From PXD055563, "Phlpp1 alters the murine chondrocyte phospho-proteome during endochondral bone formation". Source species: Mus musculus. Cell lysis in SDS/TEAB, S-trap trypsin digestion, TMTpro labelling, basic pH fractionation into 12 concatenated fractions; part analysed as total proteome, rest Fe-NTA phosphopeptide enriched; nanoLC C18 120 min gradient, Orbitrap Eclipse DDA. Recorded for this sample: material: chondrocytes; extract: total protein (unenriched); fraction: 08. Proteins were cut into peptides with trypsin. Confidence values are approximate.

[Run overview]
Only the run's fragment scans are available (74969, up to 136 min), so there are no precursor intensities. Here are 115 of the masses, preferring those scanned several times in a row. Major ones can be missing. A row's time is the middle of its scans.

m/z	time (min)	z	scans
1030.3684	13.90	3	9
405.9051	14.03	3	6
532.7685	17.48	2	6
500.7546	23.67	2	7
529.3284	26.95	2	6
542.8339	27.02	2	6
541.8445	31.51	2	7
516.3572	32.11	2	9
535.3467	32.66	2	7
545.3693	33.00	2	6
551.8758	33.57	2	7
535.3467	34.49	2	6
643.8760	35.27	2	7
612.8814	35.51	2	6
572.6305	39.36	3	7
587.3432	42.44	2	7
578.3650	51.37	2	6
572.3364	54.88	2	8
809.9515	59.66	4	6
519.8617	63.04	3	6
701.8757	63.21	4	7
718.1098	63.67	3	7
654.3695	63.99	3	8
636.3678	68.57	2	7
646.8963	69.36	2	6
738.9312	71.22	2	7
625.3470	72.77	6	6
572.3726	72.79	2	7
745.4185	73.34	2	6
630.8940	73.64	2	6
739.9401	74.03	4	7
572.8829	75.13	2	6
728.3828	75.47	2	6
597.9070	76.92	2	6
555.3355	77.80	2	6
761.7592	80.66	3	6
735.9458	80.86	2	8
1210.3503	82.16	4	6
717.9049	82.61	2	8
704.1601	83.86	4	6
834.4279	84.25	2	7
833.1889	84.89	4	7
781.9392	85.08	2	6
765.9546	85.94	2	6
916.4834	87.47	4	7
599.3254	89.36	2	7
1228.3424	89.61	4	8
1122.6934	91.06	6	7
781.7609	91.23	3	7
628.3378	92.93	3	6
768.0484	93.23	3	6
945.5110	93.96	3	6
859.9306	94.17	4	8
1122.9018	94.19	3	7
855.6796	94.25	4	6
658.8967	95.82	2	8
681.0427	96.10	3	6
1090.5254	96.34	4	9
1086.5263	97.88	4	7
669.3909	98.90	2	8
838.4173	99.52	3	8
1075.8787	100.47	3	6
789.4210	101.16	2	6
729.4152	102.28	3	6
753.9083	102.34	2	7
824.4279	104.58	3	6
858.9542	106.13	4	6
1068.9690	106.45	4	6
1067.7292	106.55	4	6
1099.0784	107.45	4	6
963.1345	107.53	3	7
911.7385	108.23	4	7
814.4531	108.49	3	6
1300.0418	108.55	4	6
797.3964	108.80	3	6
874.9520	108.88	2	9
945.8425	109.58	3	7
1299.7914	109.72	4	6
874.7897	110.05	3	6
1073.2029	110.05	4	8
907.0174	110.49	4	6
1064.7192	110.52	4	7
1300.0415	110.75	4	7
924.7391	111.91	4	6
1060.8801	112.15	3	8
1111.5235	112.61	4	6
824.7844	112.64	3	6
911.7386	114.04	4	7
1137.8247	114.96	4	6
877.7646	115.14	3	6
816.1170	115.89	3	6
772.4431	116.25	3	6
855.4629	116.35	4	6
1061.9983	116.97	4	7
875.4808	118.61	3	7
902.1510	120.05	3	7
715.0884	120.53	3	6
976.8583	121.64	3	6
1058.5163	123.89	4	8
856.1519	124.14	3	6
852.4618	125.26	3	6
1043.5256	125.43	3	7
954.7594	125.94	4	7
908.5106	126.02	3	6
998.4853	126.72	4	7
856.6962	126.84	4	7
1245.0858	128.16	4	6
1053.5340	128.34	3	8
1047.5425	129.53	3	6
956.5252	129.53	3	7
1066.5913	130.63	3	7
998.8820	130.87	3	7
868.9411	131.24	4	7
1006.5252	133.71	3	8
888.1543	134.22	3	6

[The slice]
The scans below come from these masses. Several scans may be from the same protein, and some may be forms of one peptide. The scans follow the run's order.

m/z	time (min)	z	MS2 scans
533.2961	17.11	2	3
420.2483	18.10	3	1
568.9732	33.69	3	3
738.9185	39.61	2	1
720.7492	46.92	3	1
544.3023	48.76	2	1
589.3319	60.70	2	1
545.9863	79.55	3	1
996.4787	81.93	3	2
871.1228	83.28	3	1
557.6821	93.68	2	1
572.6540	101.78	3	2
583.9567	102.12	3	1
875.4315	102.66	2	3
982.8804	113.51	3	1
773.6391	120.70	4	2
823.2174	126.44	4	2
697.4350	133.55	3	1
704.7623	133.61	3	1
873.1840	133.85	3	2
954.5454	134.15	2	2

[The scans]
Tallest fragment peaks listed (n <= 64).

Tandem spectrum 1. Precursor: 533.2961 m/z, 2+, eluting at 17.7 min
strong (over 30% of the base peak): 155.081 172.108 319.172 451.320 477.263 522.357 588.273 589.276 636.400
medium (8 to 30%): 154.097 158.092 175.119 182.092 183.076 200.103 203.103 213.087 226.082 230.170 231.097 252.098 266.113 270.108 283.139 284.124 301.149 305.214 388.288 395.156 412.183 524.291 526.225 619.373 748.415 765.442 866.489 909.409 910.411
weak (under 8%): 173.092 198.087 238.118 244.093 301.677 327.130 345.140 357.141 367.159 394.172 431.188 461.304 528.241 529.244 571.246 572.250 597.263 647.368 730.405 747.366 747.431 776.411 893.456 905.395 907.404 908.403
Assigned peaks: 451.320 (y1) | 522.357 (y2) | 636.400 (y3) | 765.442 (y4) | 866.489 (y5) | 200.103 (b2) | 301.149 (b3) | 619.373 (y3-NH3) | 747.431 (y4-H2O) | 748.415 (y4-NH3) | 182.092 (b2-H2O) | 183.076 (b2-NH3) | 283.139 (b3-H2O) | 284.124 (b3-NH3) | 412.183 (b4-H2O) | 526.225 (b5-H2O) | 597.263 (b6-H2O) | 172.108 (a2) | 524.291 (parent-H2O²⁺) | 155.081 (internal-AT-H2O) | 173.092 (internal-AT) | 203.103 (internal-TE-CO) | 213.087 (internal-TE-H2O) | 226.082 (internal-EN-H2O) | 231.097 (internal-TE) | 244.093 (internal-EN) | 327.130 (internal-TEN-H2O) | 345.140 (internal-TEN) | 305.214 (cleaved tag)
Match: QATENAK[TMTpro]
Reliability: 99%

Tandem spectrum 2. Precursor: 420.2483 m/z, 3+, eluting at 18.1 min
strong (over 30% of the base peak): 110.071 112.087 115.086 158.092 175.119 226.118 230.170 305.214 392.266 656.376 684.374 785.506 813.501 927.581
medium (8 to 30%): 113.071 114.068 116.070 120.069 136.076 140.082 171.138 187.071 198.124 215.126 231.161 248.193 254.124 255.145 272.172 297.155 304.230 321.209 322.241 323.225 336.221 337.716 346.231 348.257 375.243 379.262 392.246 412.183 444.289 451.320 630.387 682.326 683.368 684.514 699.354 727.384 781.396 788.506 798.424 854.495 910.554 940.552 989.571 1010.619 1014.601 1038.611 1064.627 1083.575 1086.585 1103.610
Assigned peaks: 175.119 (y1) | 272.172 (y2) | 798.424 (y7) | 231.161 (b1²⁺) | 158.092 (y1-NH3) | 255.145 (y2-NH3) | 781.396 (y7-NH3) | 112.087 (R-NH3 immonium) | 305.214 (cleaved tag)
Match: [TMTpro]-RRGTDPPR
Reliability: 65%

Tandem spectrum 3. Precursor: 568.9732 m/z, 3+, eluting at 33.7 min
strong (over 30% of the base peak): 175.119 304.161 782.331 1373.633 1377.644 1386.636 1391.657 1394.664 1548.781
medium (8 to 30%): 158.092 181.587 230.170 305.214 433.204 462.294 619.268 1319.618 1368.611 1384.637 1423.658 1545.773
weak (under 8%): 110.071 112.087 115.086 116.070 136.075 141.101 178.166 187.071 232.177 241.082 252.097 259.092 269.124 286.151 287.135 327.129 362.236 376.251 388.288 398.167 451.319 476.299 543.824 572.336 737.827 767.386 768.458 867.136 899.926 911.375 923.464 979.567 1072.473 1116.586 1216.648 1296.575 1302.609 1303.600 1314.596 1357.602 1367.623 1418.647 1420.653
Assigned peaks: 175.119 (y1) | 304.161 (y2) | 433.204 (y3) | 619.268 (y5) | 782.331 (y6) | 911.375 (y7) | 362.236 (b1) | 462.294 (b3²⁺) | 543.824 (b4²⁺) | 572.336 (b5²⁺) | 158.092 (y1-NH3) | 286.151 (y2-H2O) | 287.135 (y2-NH3) | 112.087 (R-NH3 immonium) | 136.075 (Y immonium) | 305.214 (cleaved tag)
Match: [TMTpro]-GK[TMTpro]EYGEEER
Reliability: 99%

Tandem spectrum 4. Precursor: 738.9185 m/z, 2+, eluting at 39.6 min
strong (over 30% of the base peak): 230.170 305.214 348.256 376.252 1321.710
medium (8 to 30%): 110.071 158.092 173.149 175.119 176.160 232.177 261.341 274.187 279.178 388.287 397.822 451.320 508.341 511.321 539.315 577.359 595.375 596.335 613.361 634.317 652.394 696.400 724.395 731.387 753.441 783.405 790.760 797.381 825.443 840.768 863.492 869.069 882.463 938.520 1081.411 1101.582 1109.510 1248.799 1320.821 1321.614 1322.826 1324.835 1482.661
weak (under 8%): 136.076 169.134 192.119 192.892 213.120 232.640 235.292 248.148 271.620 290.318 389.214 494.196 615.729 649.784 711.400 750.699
Assigned peaks: 451.320 (y1) | 508.341 (y2) | 595.375 (y3) | 652.394 (y4) | 753.441 (y5) | 938.520 (y7) | 1101.582 (y8) | 376.252 (b1) | 539.315 (b2) | 596.335 (b3) | 724.395 (b4) | 825.443 (b5) | 882.463 (b6) | 577.359 (y3-H2O) | 863.492 (y6-H2O) | 348.256 (a1) | 511.321 (a2) | 696.400 (a4) | 136.076 (Y immonium) | 305.214 (cleaved tag)
Match: [TMTpro]-AYGQTGSGK[TMTpro]
Reliability: 99%

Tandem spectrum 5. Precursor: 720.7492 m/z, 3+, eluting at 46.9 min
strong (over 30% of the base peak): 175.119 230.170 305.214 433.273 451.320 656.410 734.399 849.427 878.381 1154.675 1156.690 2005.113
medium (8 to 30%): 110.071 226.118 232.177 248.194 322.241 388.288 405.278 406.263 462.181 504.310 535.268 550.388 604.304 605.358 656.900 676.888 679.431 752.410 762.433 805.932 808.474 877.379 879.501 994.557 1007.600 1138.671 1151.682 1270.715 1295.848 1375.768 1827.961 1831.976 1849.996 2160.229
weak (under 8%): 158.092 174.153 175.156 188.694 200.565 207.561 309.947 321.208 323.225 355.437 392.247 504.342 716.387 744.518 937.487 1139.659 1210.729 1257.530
Assigned peaks: 451.320 (y1) | 550.388 (y2) | 679.431 (y3) | 808.474 (y4) | 656.410 (y6²⁺) | 433.273 (b1) | 504.310 (b2) | 605.358 (b3) | 734.399 (b4) | 849.427 (b5) | 676.888 (b7²⁺) | 805.932 (b9²⁺) | 716.387 (b4-H2O) | 405.278 (a1) | 2160.229 (parent) | 762.433 (internal-AK[TMTpro]EE) | 305.214 (cleaved tag)
Match: [TMTpro]-QATEN[Deamidated]AK[TMTpro]EEVK[TMTpro]
Reliability: 99%

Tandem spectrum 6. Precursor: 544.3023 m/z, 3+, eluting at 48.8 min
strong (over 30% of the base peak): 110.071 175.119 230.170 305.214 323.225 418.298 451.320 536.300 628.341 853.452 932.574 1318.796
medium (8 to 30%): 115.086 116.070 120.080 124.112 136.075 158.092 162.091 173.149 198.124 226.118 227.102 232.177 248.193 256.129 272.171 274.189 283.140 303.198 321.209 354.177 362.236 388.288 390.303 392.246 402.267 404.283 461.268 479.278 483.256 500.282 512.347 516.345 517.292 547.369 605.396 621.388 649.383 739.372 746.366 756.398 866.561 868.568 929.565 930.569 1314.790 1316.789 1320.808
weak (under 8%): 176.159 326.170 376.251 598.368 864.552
Assigned peaks: 175.119 (y1) | 274.189 (y2) | 500.282 (y4) | 628.341 (y6) | 756.398 (y7) | 853.452 (y8) | 392.246 (b1) | 479.278 (b2) | 536.300 (b3) | 649.383 (b4) | 158.092 (y1-NH3) | 483.256 (y4-NH3) | 739.372 (y7-NH3) | 461.268 (b2-H2O) | 621.388 (a4) | 226.118 (internal-GAP) | 283.140 (internal-PQG) | 326.170 (internal-PEV) | 354.177 (internal-QPQ) | 305.214 (cleaved tag)
Match: [TMTpro]-SSGLQPQGAPEVR as its M+1 isotope
Reliability: 99%

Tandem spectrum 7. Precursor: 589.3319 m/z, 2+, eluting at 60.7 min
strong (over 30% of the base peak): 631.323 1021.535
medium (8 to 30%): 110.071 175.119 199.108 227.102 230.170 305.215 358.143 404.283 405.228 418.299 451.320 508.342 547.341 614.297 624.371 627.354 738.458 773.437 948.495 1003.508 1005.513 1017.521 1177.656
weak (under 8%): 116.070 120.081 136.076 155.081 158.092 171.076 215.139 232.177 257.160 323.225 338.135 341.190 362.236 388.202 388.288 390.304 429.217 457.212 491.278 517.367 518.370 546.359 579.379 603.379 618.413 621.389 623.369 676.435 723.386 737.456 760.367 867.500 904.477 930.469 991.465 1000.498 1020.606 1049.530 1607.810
Assigned peaks: 175.119 (y1) | 405.228 (y3) | 631.323 (y5) | 760.367 (y6) | 418.299 (b1) | 547.341 (b2) | 773.437 (b4) | 904.477 (b5) | 158.092 (y1-NH3) | 257.160 (y2-NH3) | 388.202 (y3-NH3) | 614.297 (y5-NH3) | 390.304 (a1) | 1177.656 (parent) | 358.143 (internal-PEM) | 457.212 (internal-PEMV) | 305.215 (cleaved tag)
Match: [TMTpro]-LEPEMVR
Reliability: 95%

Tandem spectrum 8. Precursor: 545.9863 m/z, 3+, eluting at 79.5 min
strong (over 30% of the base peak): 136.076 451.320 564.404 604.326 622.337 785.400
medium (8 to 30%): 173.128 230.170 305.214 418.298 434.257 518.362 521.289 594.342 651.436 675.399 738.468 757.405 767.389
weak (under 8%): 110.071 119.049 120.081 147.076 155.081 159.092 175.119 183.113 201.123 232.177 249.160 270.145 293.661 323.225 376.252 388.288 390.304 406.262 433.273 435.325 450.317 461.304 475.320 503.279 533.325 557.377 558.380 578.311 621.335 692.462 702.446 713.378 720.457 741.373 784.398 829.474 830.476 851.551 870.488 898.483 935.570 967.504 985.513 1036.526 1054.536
Assigned peaks: 451.320 (y1) | 564.404 (y2) | 651.436 (y3) | 738.468 (y4) | 851.551 (y5) | 434.257 (b1) | 521.289 (b2) | 622.337 (b3) | 785.400 (b4) | 898.483 (b5) | 985.513 (b6) | 720.457 (y4-H2O) | 503.279 (b2-H2O) | 604.326 (b3-H2O) | 767.389 (b4-H2O) | 967.504 (b6-H2O) | 1054.536 (b7-H2O) | 406.262 (a1) | 594.342 (a3) | 757.405 (a4) | 870.488 (a5) | 173.128 (internal-LS-CO) | 183.113 (internal-LS-H2O) | 201.123 (internal-LS) | 136.076 (Y immonium) | 305.214 (cleaved tag)
Match: [TMTpro]-ESTYLSSLK[TMTpro]
Reliability: 99%

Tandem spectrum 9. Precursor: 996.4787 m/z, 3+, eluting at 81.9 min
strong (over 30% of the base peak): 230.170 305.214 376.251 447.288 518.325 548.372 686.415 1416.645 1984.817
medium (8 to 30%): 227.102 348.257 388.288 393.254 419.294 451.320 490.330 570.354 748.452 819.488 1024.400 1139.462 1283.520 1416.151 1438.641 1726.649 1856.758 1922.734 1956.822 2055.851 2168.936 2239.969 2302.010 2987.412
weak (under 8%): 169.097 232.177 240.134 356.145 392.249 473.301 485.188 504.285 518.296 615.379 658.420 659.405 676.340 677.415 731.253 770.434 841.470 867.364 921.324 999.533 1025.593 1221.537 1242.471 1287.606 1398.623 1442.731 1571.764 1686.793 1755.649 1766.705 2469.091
Assigned peaks: 451.320 (y1) | 548.372 (y2) | 677.415 (y3) | 748.452 (y4) | 819.488 (y5) | 1442.731 (y10) | 1571.764 (y11) | 1686.793 (y12) | 2302.010 (y17) | 376.251 (b1) | 447.288 (b2) | 518.325 (b3) | 615.379 (b4) | 686.415 (b5) | 1856.758 (b14) | 1984.817 (b15) | 2055.851 (b16) | 2168.936 (b17) | 2239.969 (b18) | 659.405 (y3-H2O) | 348.257 (a1) | 419.294 (a2) | 490.330 (a3) | 658.420 (a5) | 1956.822 (a15) | 2987.412 (parent) | 169.097 (internal-AP) | 227.102 (internal-PE) | 240.134 (internal-AAP) | 356.145 (internal-PEE) | 485.188 (internal-PEEE) | 731.253 (internal-PEEEMD) | 305.214 (cleaved tag)
Match: [TMTpro]-AAAPAPEEEMDEC[Carbamidomethyl]EQALAAEPK[TMTpro], carrying a sodium ion in place of a proton (+21.982 Da) at an undetermined site
Reliability: 90%

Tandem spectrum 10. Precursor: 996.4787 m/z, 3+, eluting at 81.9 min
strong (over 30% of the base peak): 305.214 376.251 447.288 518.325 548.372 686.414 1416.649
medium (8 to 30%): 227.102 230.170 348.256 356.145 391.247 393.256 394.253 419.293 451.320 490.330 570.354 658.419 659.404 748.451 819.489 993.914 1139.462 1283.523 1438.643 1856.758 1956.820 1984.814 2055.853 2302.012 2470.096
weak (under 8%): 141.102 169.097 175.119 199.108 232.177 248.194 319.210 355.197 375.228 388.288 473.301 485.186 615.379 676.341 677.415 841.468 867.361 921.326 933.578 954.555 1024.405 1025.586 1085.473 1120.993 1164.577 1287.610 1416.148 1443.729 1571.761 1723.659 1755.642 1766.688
Same precursor as scan 9 and at about the same time. A modification may sit on another residue here, which would move the fragments between the two sites. The peaks in common include scan 9's b15, b16, y1, y2, y3, y4, y5 and y17.
Assigned peaks: 451.320 (y1) | 548.372 (y2) | 677.415 (y3) | 748.451 (y4) | 819.489 (y5) | 2302.012 (y17) | 2470.096 (y19) | 376.251 (b1) | 447.288 (b2) | 518.325 (b3) | 615.379 (b4) | 686.414 (b5) | 1438.643 (b11) | 1856.758 (b14) | 1984.814 (b15) | 2055.853 (b16) | 659.404 (y3-H2O) | 348.256 (a1) | 419.293 (a2) | 490.330 (a3) | 658.419 (a5) | 1956.820 (a15) | 141.102 (internal-AP-CO) | 169.097 (internal-AP) | 199.108 (internal-EP-CO) | 227.102 (internal-EP) | 305.214 (cleaved tag)
Match: [TMTpro]-AAAPAPEEEMDEC[Carbamidomethyl]EQALAAEPK[TMTpro] + a sodium ion in place of a proton (+21.982 Da) (site open)
Reliability: 90%

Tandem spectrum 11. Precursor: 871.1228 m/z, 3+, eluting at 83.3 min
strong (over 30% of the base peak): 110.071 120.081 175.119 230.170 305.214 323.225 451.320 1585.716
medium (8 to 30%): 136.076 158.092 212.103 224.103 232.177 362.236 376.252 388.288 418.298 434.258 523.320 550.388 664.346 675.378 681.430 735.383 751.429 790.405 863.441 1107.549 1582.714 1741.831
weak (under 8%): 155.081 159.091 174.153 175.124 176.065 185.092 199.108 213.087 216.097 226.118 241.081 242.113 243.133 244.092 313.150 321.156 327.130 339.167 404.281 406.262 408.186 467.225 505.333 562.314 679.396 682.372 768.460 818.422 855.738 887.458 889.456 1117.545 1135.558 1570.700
Assigned peaks: 451.320 (y1) | 550.388 (y2) | 681.430 (y3) | 768.460 (y4) | 406.262 (b1) | 664.346 (b3) | 735.383 (b4) | 863.441 (b5) | 1135.558 (b8) | 751.429 (y4-NH3) | 1117.545 (b8-H2O) | 216.097 (internal-SGA) | 224.103 (internal-GSP-H2O) | 242.113 (internal-GSP) | 313.150 (internal-PSGA) | 339.167 (internal-SPGP) | 467.225 (internal-PGPSGA) | 305.214 (cleaved tag)
Match: [TMTpro]-TEEAQQGSPGPSGALESMVK[TMTpro]
Reliability: 90%

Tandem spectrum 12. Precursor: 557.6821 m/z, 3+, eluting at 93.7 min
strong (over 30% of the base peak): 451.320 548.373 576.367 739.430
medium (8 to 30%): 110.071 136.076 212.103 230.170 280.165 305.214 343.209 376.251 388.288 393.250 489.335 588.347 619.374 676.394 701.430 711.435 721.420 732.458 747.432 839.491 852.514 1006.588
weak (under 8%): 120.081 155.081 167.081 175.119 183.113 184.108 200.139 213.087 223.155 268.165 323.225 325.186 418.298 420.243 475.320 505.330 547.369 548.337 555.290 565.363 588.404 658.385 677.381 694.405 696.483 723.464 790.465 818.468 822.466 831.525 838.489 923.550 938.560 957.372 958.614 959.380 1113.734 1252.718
Assigned peaks: 451.320 (y1) | 548.373 (y2) | 548.337 (y7²⁺) | 376.251 (b1) | 489.335 (b2) | 576.367 (b3) | 739.430 (b4) | 852.514 (b5) | 923.550 (b6) | 721.420 (b4-H2O) | 1006.588 (b7-H2O) | 711.435 (a4) | 136.076 (Y immonium) | 305.214 (cleaved tag)
Match: [TMTpro]-AISYLATVPK[TMTpro]
Reliability: 99%

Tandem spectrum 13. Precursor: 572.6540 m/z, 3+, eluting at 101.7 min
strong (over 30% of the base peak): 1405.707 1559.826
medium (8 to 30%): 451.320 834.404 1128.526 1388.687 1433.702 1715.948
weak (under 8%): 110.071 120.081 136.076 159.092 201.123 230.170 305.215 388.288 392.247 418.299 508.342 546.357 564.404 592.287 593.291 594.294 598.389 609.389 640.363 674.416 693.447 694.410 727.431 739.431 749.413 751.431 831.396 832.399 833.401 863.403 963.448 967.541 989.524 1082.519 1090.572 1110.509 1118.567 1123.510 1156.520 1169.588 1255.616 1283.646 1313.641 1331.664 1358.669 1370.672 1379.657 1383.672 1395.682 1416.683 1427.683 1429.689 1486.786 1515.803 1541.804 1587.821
Assigned peaks: 451.320 (y1) | 598.389 (y2) | 727.431 (y3) | 392.247 (b1) | 640.363 (b3) | 739.431 (b4) | 989.524 (b6) | 1118.567 (b7) | 1090.572 (a7) | 1715.948 (parent) | 120.081 (F immonium) | 305.215 (cleaved tag)
Match: [TMTpro]-STFVLDEFK[TMTpro], carrying a sodium ion in place of a proton (+21.982 Da) at an undetermined site
Reliability: 40%

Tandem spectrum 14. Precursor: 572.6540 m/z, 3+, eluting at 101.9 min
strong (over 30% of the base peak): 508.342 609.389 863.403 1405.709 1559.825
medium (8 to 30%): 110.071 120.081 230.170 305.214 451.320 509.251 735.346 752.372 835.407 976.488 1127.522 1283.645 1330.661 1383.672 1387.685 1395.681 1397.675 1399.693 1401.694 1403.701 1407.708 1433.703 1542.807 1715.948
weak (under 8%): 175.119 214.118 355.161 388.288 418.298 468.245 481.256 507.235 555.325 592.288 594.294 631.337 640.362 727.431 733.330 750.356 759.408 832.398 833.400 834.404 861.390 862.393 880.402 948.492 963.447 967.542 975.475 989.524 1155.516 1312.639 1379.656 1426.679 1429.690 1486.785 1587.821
Assigned peaks: 451.320 (y1) | 508.342 (y2) | 609.389 (y3) | 967.542 (y7) | 948.492 (b7) | 305.214 (cleaved tag)
Match: [TMTpro]-ASVEGAEASTGK[TMTpro] as its M+1 isotope
Reliability: 20%
Close rivals: [TMTpro]-STFVLDEFK[TMTpro] with a sodium ion in place of a proton (+21.982 Da); the site is not settled, 15%
The evidence is split between these peptides.

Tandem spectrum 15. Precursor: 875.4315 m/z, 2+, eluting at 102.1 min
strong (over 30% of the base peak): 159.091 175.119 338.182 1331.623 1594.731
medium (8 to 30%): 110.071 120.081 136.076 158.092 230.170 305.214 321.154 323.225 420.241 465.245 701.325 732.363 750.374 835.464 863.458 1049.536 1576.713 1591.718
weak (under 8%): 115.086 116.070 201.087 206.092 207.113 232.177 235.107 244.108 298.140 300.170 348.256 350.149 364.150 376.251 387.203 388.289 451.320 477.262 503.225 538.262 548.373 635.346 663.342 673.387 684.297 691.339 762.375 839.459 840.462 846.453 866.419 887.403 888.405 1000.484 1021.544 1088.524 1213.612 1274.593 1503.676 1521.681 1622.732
Assigned peaks: 175.119 (y1) | 338.182 (y2) | 538.262 (y4) | 701.325 (y5) | 887.403 (y6) | 1000.484 (y7) | 420.241 (b1) | 477.262 (b2) | 663.342 (b3) | 750.374 (b4) | 863.458 (b5) | 1049.536 (b6) | 158.092 (y1-NH3) | 321.154 (y2-NH3) | 684.297 (y5-NH3) | 732.363 (b4-H2O) | 635.346 (a3) | 835.464 (a5) | 1021.544 (a6) | 866.419 (parent-H2O²⁺) | 201.087 (internal-AE) | 207.113 (internal-YA-CO) | 235.107 (internal-YA) | 244.108 (internal-GW) | 300.170 (internal-LW) | 350.149 (internal-WY) | 364.150 (internal-YAE) | 387.203 (internal-WSL) | 136.076 (Y immonium) | 159.091 (W immonium) | 305.214 (cleaved tag)
Match: [TMTpro]-DGWSLWYAEYR
Reliability: 99%

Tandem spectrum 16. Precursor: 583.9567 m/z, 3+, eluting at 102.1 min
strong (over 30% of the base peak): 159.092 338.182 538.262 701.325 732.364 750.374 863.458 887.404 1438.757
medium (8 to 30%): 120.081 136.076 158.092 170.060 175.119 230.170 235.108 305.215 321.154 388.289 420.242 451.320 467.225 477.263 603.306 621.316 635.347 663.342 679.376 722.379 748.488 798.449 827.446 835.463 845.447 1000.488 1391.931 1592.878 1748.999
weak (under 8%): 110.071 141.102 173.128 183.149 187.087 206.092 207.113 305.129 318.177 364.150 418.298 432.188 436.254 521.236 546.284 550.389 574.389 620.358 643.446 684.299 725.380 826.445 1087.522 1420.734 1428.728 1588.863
Same neutral mass as scan 15, at another charge and at about the same time. Shared peaks include scan 15's b4, b5, y1, y2, y4, y5, y6 and y7.
Assigned peaks: 175.119 (y1) | 338.182 (y2) | 467.225 (y3) | 538.262 (y4) | 701.325 (y5) | 887.404 (y6) | 1000.488 (y7) | 1087.522 (y8) | 420.242 (b1) | 477.263 (b2) | 663.342 (b3) | 750.374 (b4) | 863.458 (b5) | 158.092 (y1-NH3) | 321.154 (y2-NH3) | 521.236 (y4-NH3) | 684.299 (y5-NH3) | 732.364 (b4-H2O) | 845.447 (b5-H2O) | 635.347 (a3) | 722.379 (a4) | 835.463 (a5) | 207.113 (internal-YA-CO) | 235.108 (internal-YA) | 364.150 (internal-YAE) | 136.076 (Y immonium) | 159.092 (W immonium) | 305.215 (cleaved tag)
Match: [TMTpro]-DGWSLWYAEYR
Reliability: 99%

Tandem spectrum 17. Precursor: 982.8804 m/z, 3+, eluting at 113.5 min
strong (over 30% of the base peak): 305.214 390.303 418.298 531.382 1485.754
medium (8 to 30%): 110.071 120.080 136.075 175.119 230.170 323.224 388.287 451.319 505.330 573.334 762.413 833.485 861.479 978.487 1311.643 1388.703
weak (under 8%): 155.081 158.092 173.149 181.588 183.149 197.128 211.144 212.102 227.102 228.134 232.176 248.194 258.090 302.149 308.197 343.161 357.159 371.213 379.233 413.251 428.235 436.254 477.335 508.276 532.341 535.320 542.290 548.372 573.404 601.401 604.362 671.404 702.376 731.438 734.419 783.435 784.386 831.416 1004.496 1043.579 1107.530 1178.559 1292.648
Assigned peaks: 175.119 (y1) | 573.334 (y5) | 702.376 (y6) | 831.416 (y7) | 978.487 (y8) | 1107.530 (y9) | 1178.559 (y10) | 1388.703 (y12) | 1485.754 (y13) | 1043.579 (y16²⁺) | 418.298 (b1) | 505.330 (b2) | 762.413 (b4) | 861.479 (b5) | 731.438 (b8²⁺) | 158.092 (y1-NH3) | 390.303 (a1) | 477.335 (a2) | 734.419 (a4) | 833.485 (a5) | 183.149 (internal-PL-CO) | 197.128 (internal-VP) | 211.144 (internal-PL) | 258.090 (internal-PC[Carbamidomethyl]) | 308.197 (internal-PPL) | 357.159 (internal-PC[Carbamidomethyl]V) | 379.233 (internal-PPLA) | 508.276 (internal-PPLAE) | 601.401 (internal-PAK[TMTpro]) | 120.080 (F immonium) | 305.214 (cleaved tag)
Match: [TMTpro]-LSPC[Carbamidomethyl]VPAK[TMTpro]PPLAEFEEGLLDR
Reliability: 99%

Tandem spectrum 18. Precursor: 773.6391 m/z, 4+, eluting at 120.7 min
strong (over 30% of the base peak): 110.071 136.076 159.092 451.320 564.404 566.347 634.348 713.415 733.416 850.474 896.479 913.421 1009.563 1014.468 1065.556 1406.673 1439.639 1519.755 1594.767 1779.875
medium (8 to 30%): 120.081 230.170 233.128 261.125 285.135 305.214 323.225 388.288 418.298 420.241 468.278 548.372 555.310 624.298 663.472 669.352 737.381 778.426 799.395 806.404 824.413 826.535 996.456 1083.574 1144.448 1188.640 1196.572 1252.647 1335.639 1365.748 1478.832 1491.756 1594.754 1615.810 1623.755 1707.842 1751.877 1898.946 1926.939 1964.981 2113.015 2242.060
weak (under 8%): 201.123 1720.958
Assigned peaks: -
Match: unidentified

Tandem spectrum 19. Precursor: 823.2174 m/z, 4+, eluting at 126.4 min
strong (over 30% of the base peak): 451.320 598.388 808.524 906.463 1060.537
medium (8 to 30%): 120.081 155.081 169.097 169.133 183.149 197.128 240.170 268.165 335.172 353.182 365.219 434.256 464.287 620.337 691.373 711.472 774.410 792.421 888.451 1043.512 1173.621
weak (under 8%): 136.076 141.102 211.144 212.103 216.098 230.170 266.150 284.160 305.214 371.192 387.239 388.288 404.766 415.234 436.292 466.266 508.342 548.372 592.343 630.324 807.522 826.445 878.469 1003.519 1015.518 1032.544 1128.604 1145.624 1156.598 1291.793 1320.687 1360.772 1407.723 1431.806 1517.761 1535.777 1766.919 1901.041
Assigned peaks: 451.320 (y1) | 598.388 (y2) | 711.472 (y3) | 808.524 (y4) | 404.766 (y4²⁺) | 1291.793 (y9) | 434.256 (b1) | 620.337 (b2) | 691.373 (b3) | 792.421 (b4) | 906.463 (b5) | 1003.519 (b6) | 1060.537 (b7) | 1173.621 (b8) | 1320.687 (b9) | 1407.723 (b10) | 1535.777 (b11) | 774.410 (b4-H2O) | 888.451 (b5-H2O) | 1043.512 (b7-NH3) | 1156.598 (b8-NH3) | 1517.761 (b11-H2O) | 592.343 (a2) | 878.469 (a5) | 1032.544 (a7) | 1145.624 (a8) | 141.102 (internal-PA-CO) | 155.081 (internal-PG) | 169.097 (internal-PA) | 169.133 (internal-PV-CO) | 183.149 (internal-IP-CO) | 197.128 (internal-PV) | 211.144 (internal-IP) | 212.103 (internal-NP) | 216.098 (internal-TN) | 266.150 (internal-PVS-H2O) | 268.165 (internal-PGL) | 284.160 (internal-PVS) | 365.219 (internal-PVPA) | 371.192 (internal-PVSS) | 415.234 (internal-PGLF) | 464.287 (internal-PVPAV) | 630.324 (internal-PGLFSQ) | 120.081 (F immonium) | 305.214 (cleaved tag)
Match: [TMTpro]-EWATNPGLFSQPVPAVPVSSIPLFK[TMTpro]
Reliability: 99%

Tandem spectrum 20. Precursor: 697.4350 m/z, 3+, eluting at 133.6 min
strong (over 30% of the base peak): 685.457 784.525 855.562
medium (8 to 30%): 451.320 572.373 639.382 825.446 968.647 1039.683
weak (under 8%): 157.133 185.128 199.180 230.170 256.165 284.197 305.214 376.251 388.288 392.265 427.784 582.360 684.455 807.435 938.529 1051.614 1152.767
Assigned peaks: 451.320 (y1) | 582.360 (y2) | 639.382 (y3) | 825.446 (y5) | 938.529 (y6) | 1051.614 (y7) | 376.251 (b1) | 572.373 (b3) | 685.457 (b4) | 784.525 (b5) | 855.562 (b6) | 968.647 (b7) | 1039.683 (b8) | 1152.767 (b9) | 807.435 (y5-H2O) | 157.133 (internal-AL-CO) | 185.128 (internal-AL) | 256.165 (internal-ALA) | 284.197 (internal-LVA) | 305.214 (cleaved tag)
Match: [TMTpro]-APVLVALALIEGGMK[TMTpro]
Reliability: 99%

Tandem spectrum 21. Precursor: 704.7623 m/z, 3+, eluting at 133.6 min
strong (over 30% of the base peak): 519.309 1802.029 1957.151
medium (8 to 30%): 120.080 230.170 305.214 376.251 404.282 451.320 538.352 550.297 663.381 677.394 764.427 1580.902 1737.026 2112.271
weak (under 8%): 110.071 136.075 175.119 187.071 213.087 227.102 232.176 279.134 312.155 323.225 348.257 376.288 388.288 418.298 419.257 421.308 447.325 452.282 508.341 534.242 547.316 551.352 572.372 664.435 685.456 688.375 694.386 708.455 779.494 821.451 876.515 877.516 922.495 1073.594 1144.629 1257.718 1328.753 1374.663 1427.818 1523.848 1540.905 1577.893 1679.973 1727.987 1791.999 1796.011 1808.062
Assigned peaks: 451.320 (y1) | 1073.594 (y7) | 1144.629 (y8) | 1257.718 (y9) | 1328.753 (y10) | 1427.818 (y11) | 1540.905 (y12) | 1737.026 (y14) | 376.251 (b1) | 572.372 (b3) | 685.456 (b4) | 348.257 (a1) | 2112.271 (parent) | 305.214 (cleaved tag)
Match: [TMTpro]-APVLVALALIEGGMK[TMTpro] with a sodium ion in place of a proton (+21.982 Da) (unlocalised)
Reliability: 40%

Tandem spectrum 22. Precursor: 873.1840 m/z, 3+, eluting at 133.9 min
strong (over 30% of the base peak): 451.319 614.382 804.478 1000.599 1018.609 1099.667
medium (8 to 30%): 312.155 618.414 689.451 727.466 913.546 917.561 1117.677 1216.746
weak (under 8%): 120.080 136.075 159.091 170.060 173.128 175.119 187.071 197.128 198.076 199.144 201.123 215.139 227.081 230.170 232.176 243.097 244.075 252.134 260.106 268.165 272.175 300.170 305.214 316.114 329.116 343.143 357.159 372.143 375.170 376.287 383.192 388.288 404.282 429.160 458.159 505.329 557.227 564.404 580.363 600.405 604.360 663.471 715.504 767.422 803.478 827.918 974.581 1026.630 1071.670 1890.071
Assigned peaks: 451.319 (y1) | 614.382 (y2) | 727.466 (y3) | 913.546 (y4) | 1026.630 (y5) | 404.282 (b1) | 505.329 (b2) | 618.414 (b3) | 689.451 (b4) | 804.478 (b5) | 917.561 (b6) | 1018.609 (b7) | 1117.677 (b8) | 1216.746 (b9) | 1890.071 (b14) | 600.405 (b3-H2O) | 1000.599 (b7-H2O) | 1099.667 (b8-H2O) | 376.287 (a1) | 173.128 (internal-TV-CO) | 187.071 (internal-AD) | 197.128 (internal-TL-H2O) | 199.144 (internal-VV) | 201.123 (internal-TV) | 215.139 (internal-TL) | 260.106 (internal-VC[Carbamidomethyl]) | 272.175 (internal-LW-CO) | 300.170 (internal-LW) | 357.159 (internal-C[Carbamidomethyl]TL-H2O) | 375.170 (internal-C[Carbamidomethyl]TL) | 136.075 (Y immonium) | 159.091 (W immonium) | 305.214 (cleaved tag)
Match: [TMTpro]-VTLADITVVC[Carbamidomethyl]TLLWLYK[TMTpro] as its M+1 isotope
Reliability: 99%

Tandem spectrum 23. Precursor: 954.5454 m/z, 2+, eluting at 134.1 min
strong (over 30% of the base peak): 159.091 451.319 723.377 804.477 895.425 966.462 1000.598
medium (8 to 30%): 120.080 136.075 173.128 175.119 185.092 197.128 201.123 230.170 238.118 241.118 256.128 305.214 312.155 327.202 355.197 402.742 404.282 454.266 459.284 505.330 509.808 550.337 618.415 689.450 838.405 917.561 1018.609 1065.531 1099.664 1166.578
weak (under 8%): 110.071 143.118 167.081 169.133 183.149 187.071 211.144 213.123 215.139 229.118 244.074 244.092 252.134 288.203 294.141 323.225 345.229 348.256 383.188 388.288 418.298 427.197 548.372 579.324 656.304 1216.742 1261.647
Assigned peaks: 404.282 (b1) | 505.330 (b2) | 618.415 (b3) | 689.450 (b4) | 804.477 (b5) | 917.561 (b6) | 1018.609 (b7) | 1216.742 (b9) | 1000.598 (b7-H2O) | 1099.664 (b8-H2O) | 159.091 (W immonium) | 305.214 (cleaved tag)
Match: [TMTpro]-VTLADITVVC[Carbamidomethyl]TLLW
Reliability: 99%

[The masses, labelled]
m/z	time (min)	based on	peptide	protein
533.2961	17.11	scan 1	QATENAK[TMTpro]	Eef1g
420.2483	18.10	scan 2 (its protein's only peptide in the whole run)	[TMTpro]-RRGTDPPR (uncertain)	C1q domain-containing protein (Q9CUQ2), if the peptide is right (rests on one peptide)
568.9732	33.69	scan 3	[TMTpro]-GK[TMTpro]EYGEEER	Dnajc25
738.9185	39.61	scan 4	[TMTpro]-AYGQTGSGK[TMTpro]	Kif13b (or a close relative)
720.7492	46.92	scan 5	[TMTpro]-QATEN[Deamidated]AK[TMTpro]EEVK[TMTpro]	Eef1g
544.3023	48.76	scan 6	[TMTpro]-SSGLQPQGAPEVR as its M+1 isotope	Kif13b
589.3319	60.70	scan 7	[TMTpro]-LEPEMVR	Nab2
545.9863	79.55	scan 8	[TMTpro]-ESTYLSSLK[TMTpro]	Nab2
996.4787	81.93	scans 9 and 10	[TMTpro]-AAAPAPEEEMDEC[Carbamidomethyl]EQALAAEPK[TMTpro] with a sodium ion in place of a proton (+21.982 Da); the site is not settled	Eef1g
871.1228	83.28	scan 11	[TMTpro]-TEEAQQGSPGPSGALESMVK[TMTpro]	Kif13b
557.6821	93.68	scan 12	[TMTpro]-AISYLATVPK[TMTpro]	Dnajc25
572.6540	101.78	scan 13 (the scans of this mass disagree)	[TMTpro]-STFVLDEFK[TMTpro], carrying a sodium ion in place of a proton (+21.982 Da) at an undetermined site (only a guess)	Eef1g, if the peptide is right
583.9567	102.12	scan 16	[TMTpro]-DGWSLWYAEYR	Eef1g
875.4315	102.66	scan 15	[TMTpro]-DGWSLWYAEYR	Eef1g
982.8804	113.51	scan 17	[TMTpro]-LSPC[Carbamidomethyl]VPAK[TMTpro]PPLAEFEEGLLDR	Nab2
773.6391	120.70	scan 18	unknown	-
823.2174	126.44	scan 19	[TMTpro]-EWATNPGLFSQPVPAVPVSSIPLFK[TMTpro]	Nab2
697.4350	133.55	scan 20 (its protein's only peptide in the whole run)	[TMTpro]-APVLVALALIEGGMK[TMTpro]	Ptp4a1 (rests on one peptide)
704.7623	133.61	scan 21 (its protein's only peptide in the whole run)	[TMTpro]-APVLVALALIEGGMK[TMTpro] with a sodium ion in place of a proton (+21.982 Da); the site is not settled (only a guess)	Ptp4a1, if the peptide is right (rests on one peptide)
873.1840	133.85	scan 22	[TMTpro]-VTLADITVVC[Carbamidomethyl]TLLWLYK[TMTpro] as its M+1 isotope	Eef1g
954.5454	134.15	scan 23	[TMTpro]-VTLADITVVC[Carbamidomethyl]TLLW	Eef1g

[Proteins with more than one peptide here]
- Scans 1, 5, 9, 10, 15, 16, 22 and 23: 6 peptides of Elongation factor 1-gamma (Eef1g, Q9D8N0). These scans cover residues 126-136, 157-173, 254-275 and 317-327 of its 437 residues. Scan 13 may belong here too.
- Scans 3 and 12: 2 peptides of DnaJ homolog subfamily C member 25 (Dnajc25, A2ALW5). These scans cover residues 171-180 and 271-279 of its 357 residues.
- Scans 4, 6 and 11: 3 peptides of Kinesin family member 13B (Kif13b, A0A286YCV9). These scans cover residues 101-109, 1505-1524 and 1798-1810 of its 1847 residues. 1 of the peptides could also come from a close relative.
- Scans 7, 8, 17 and 19: 4 peptides of NGFI-A-binding protein 2 (Nab2, Q61127). These scans cover residues 105-129, 237-243, 353-361 and 478-498 of its 525 residues.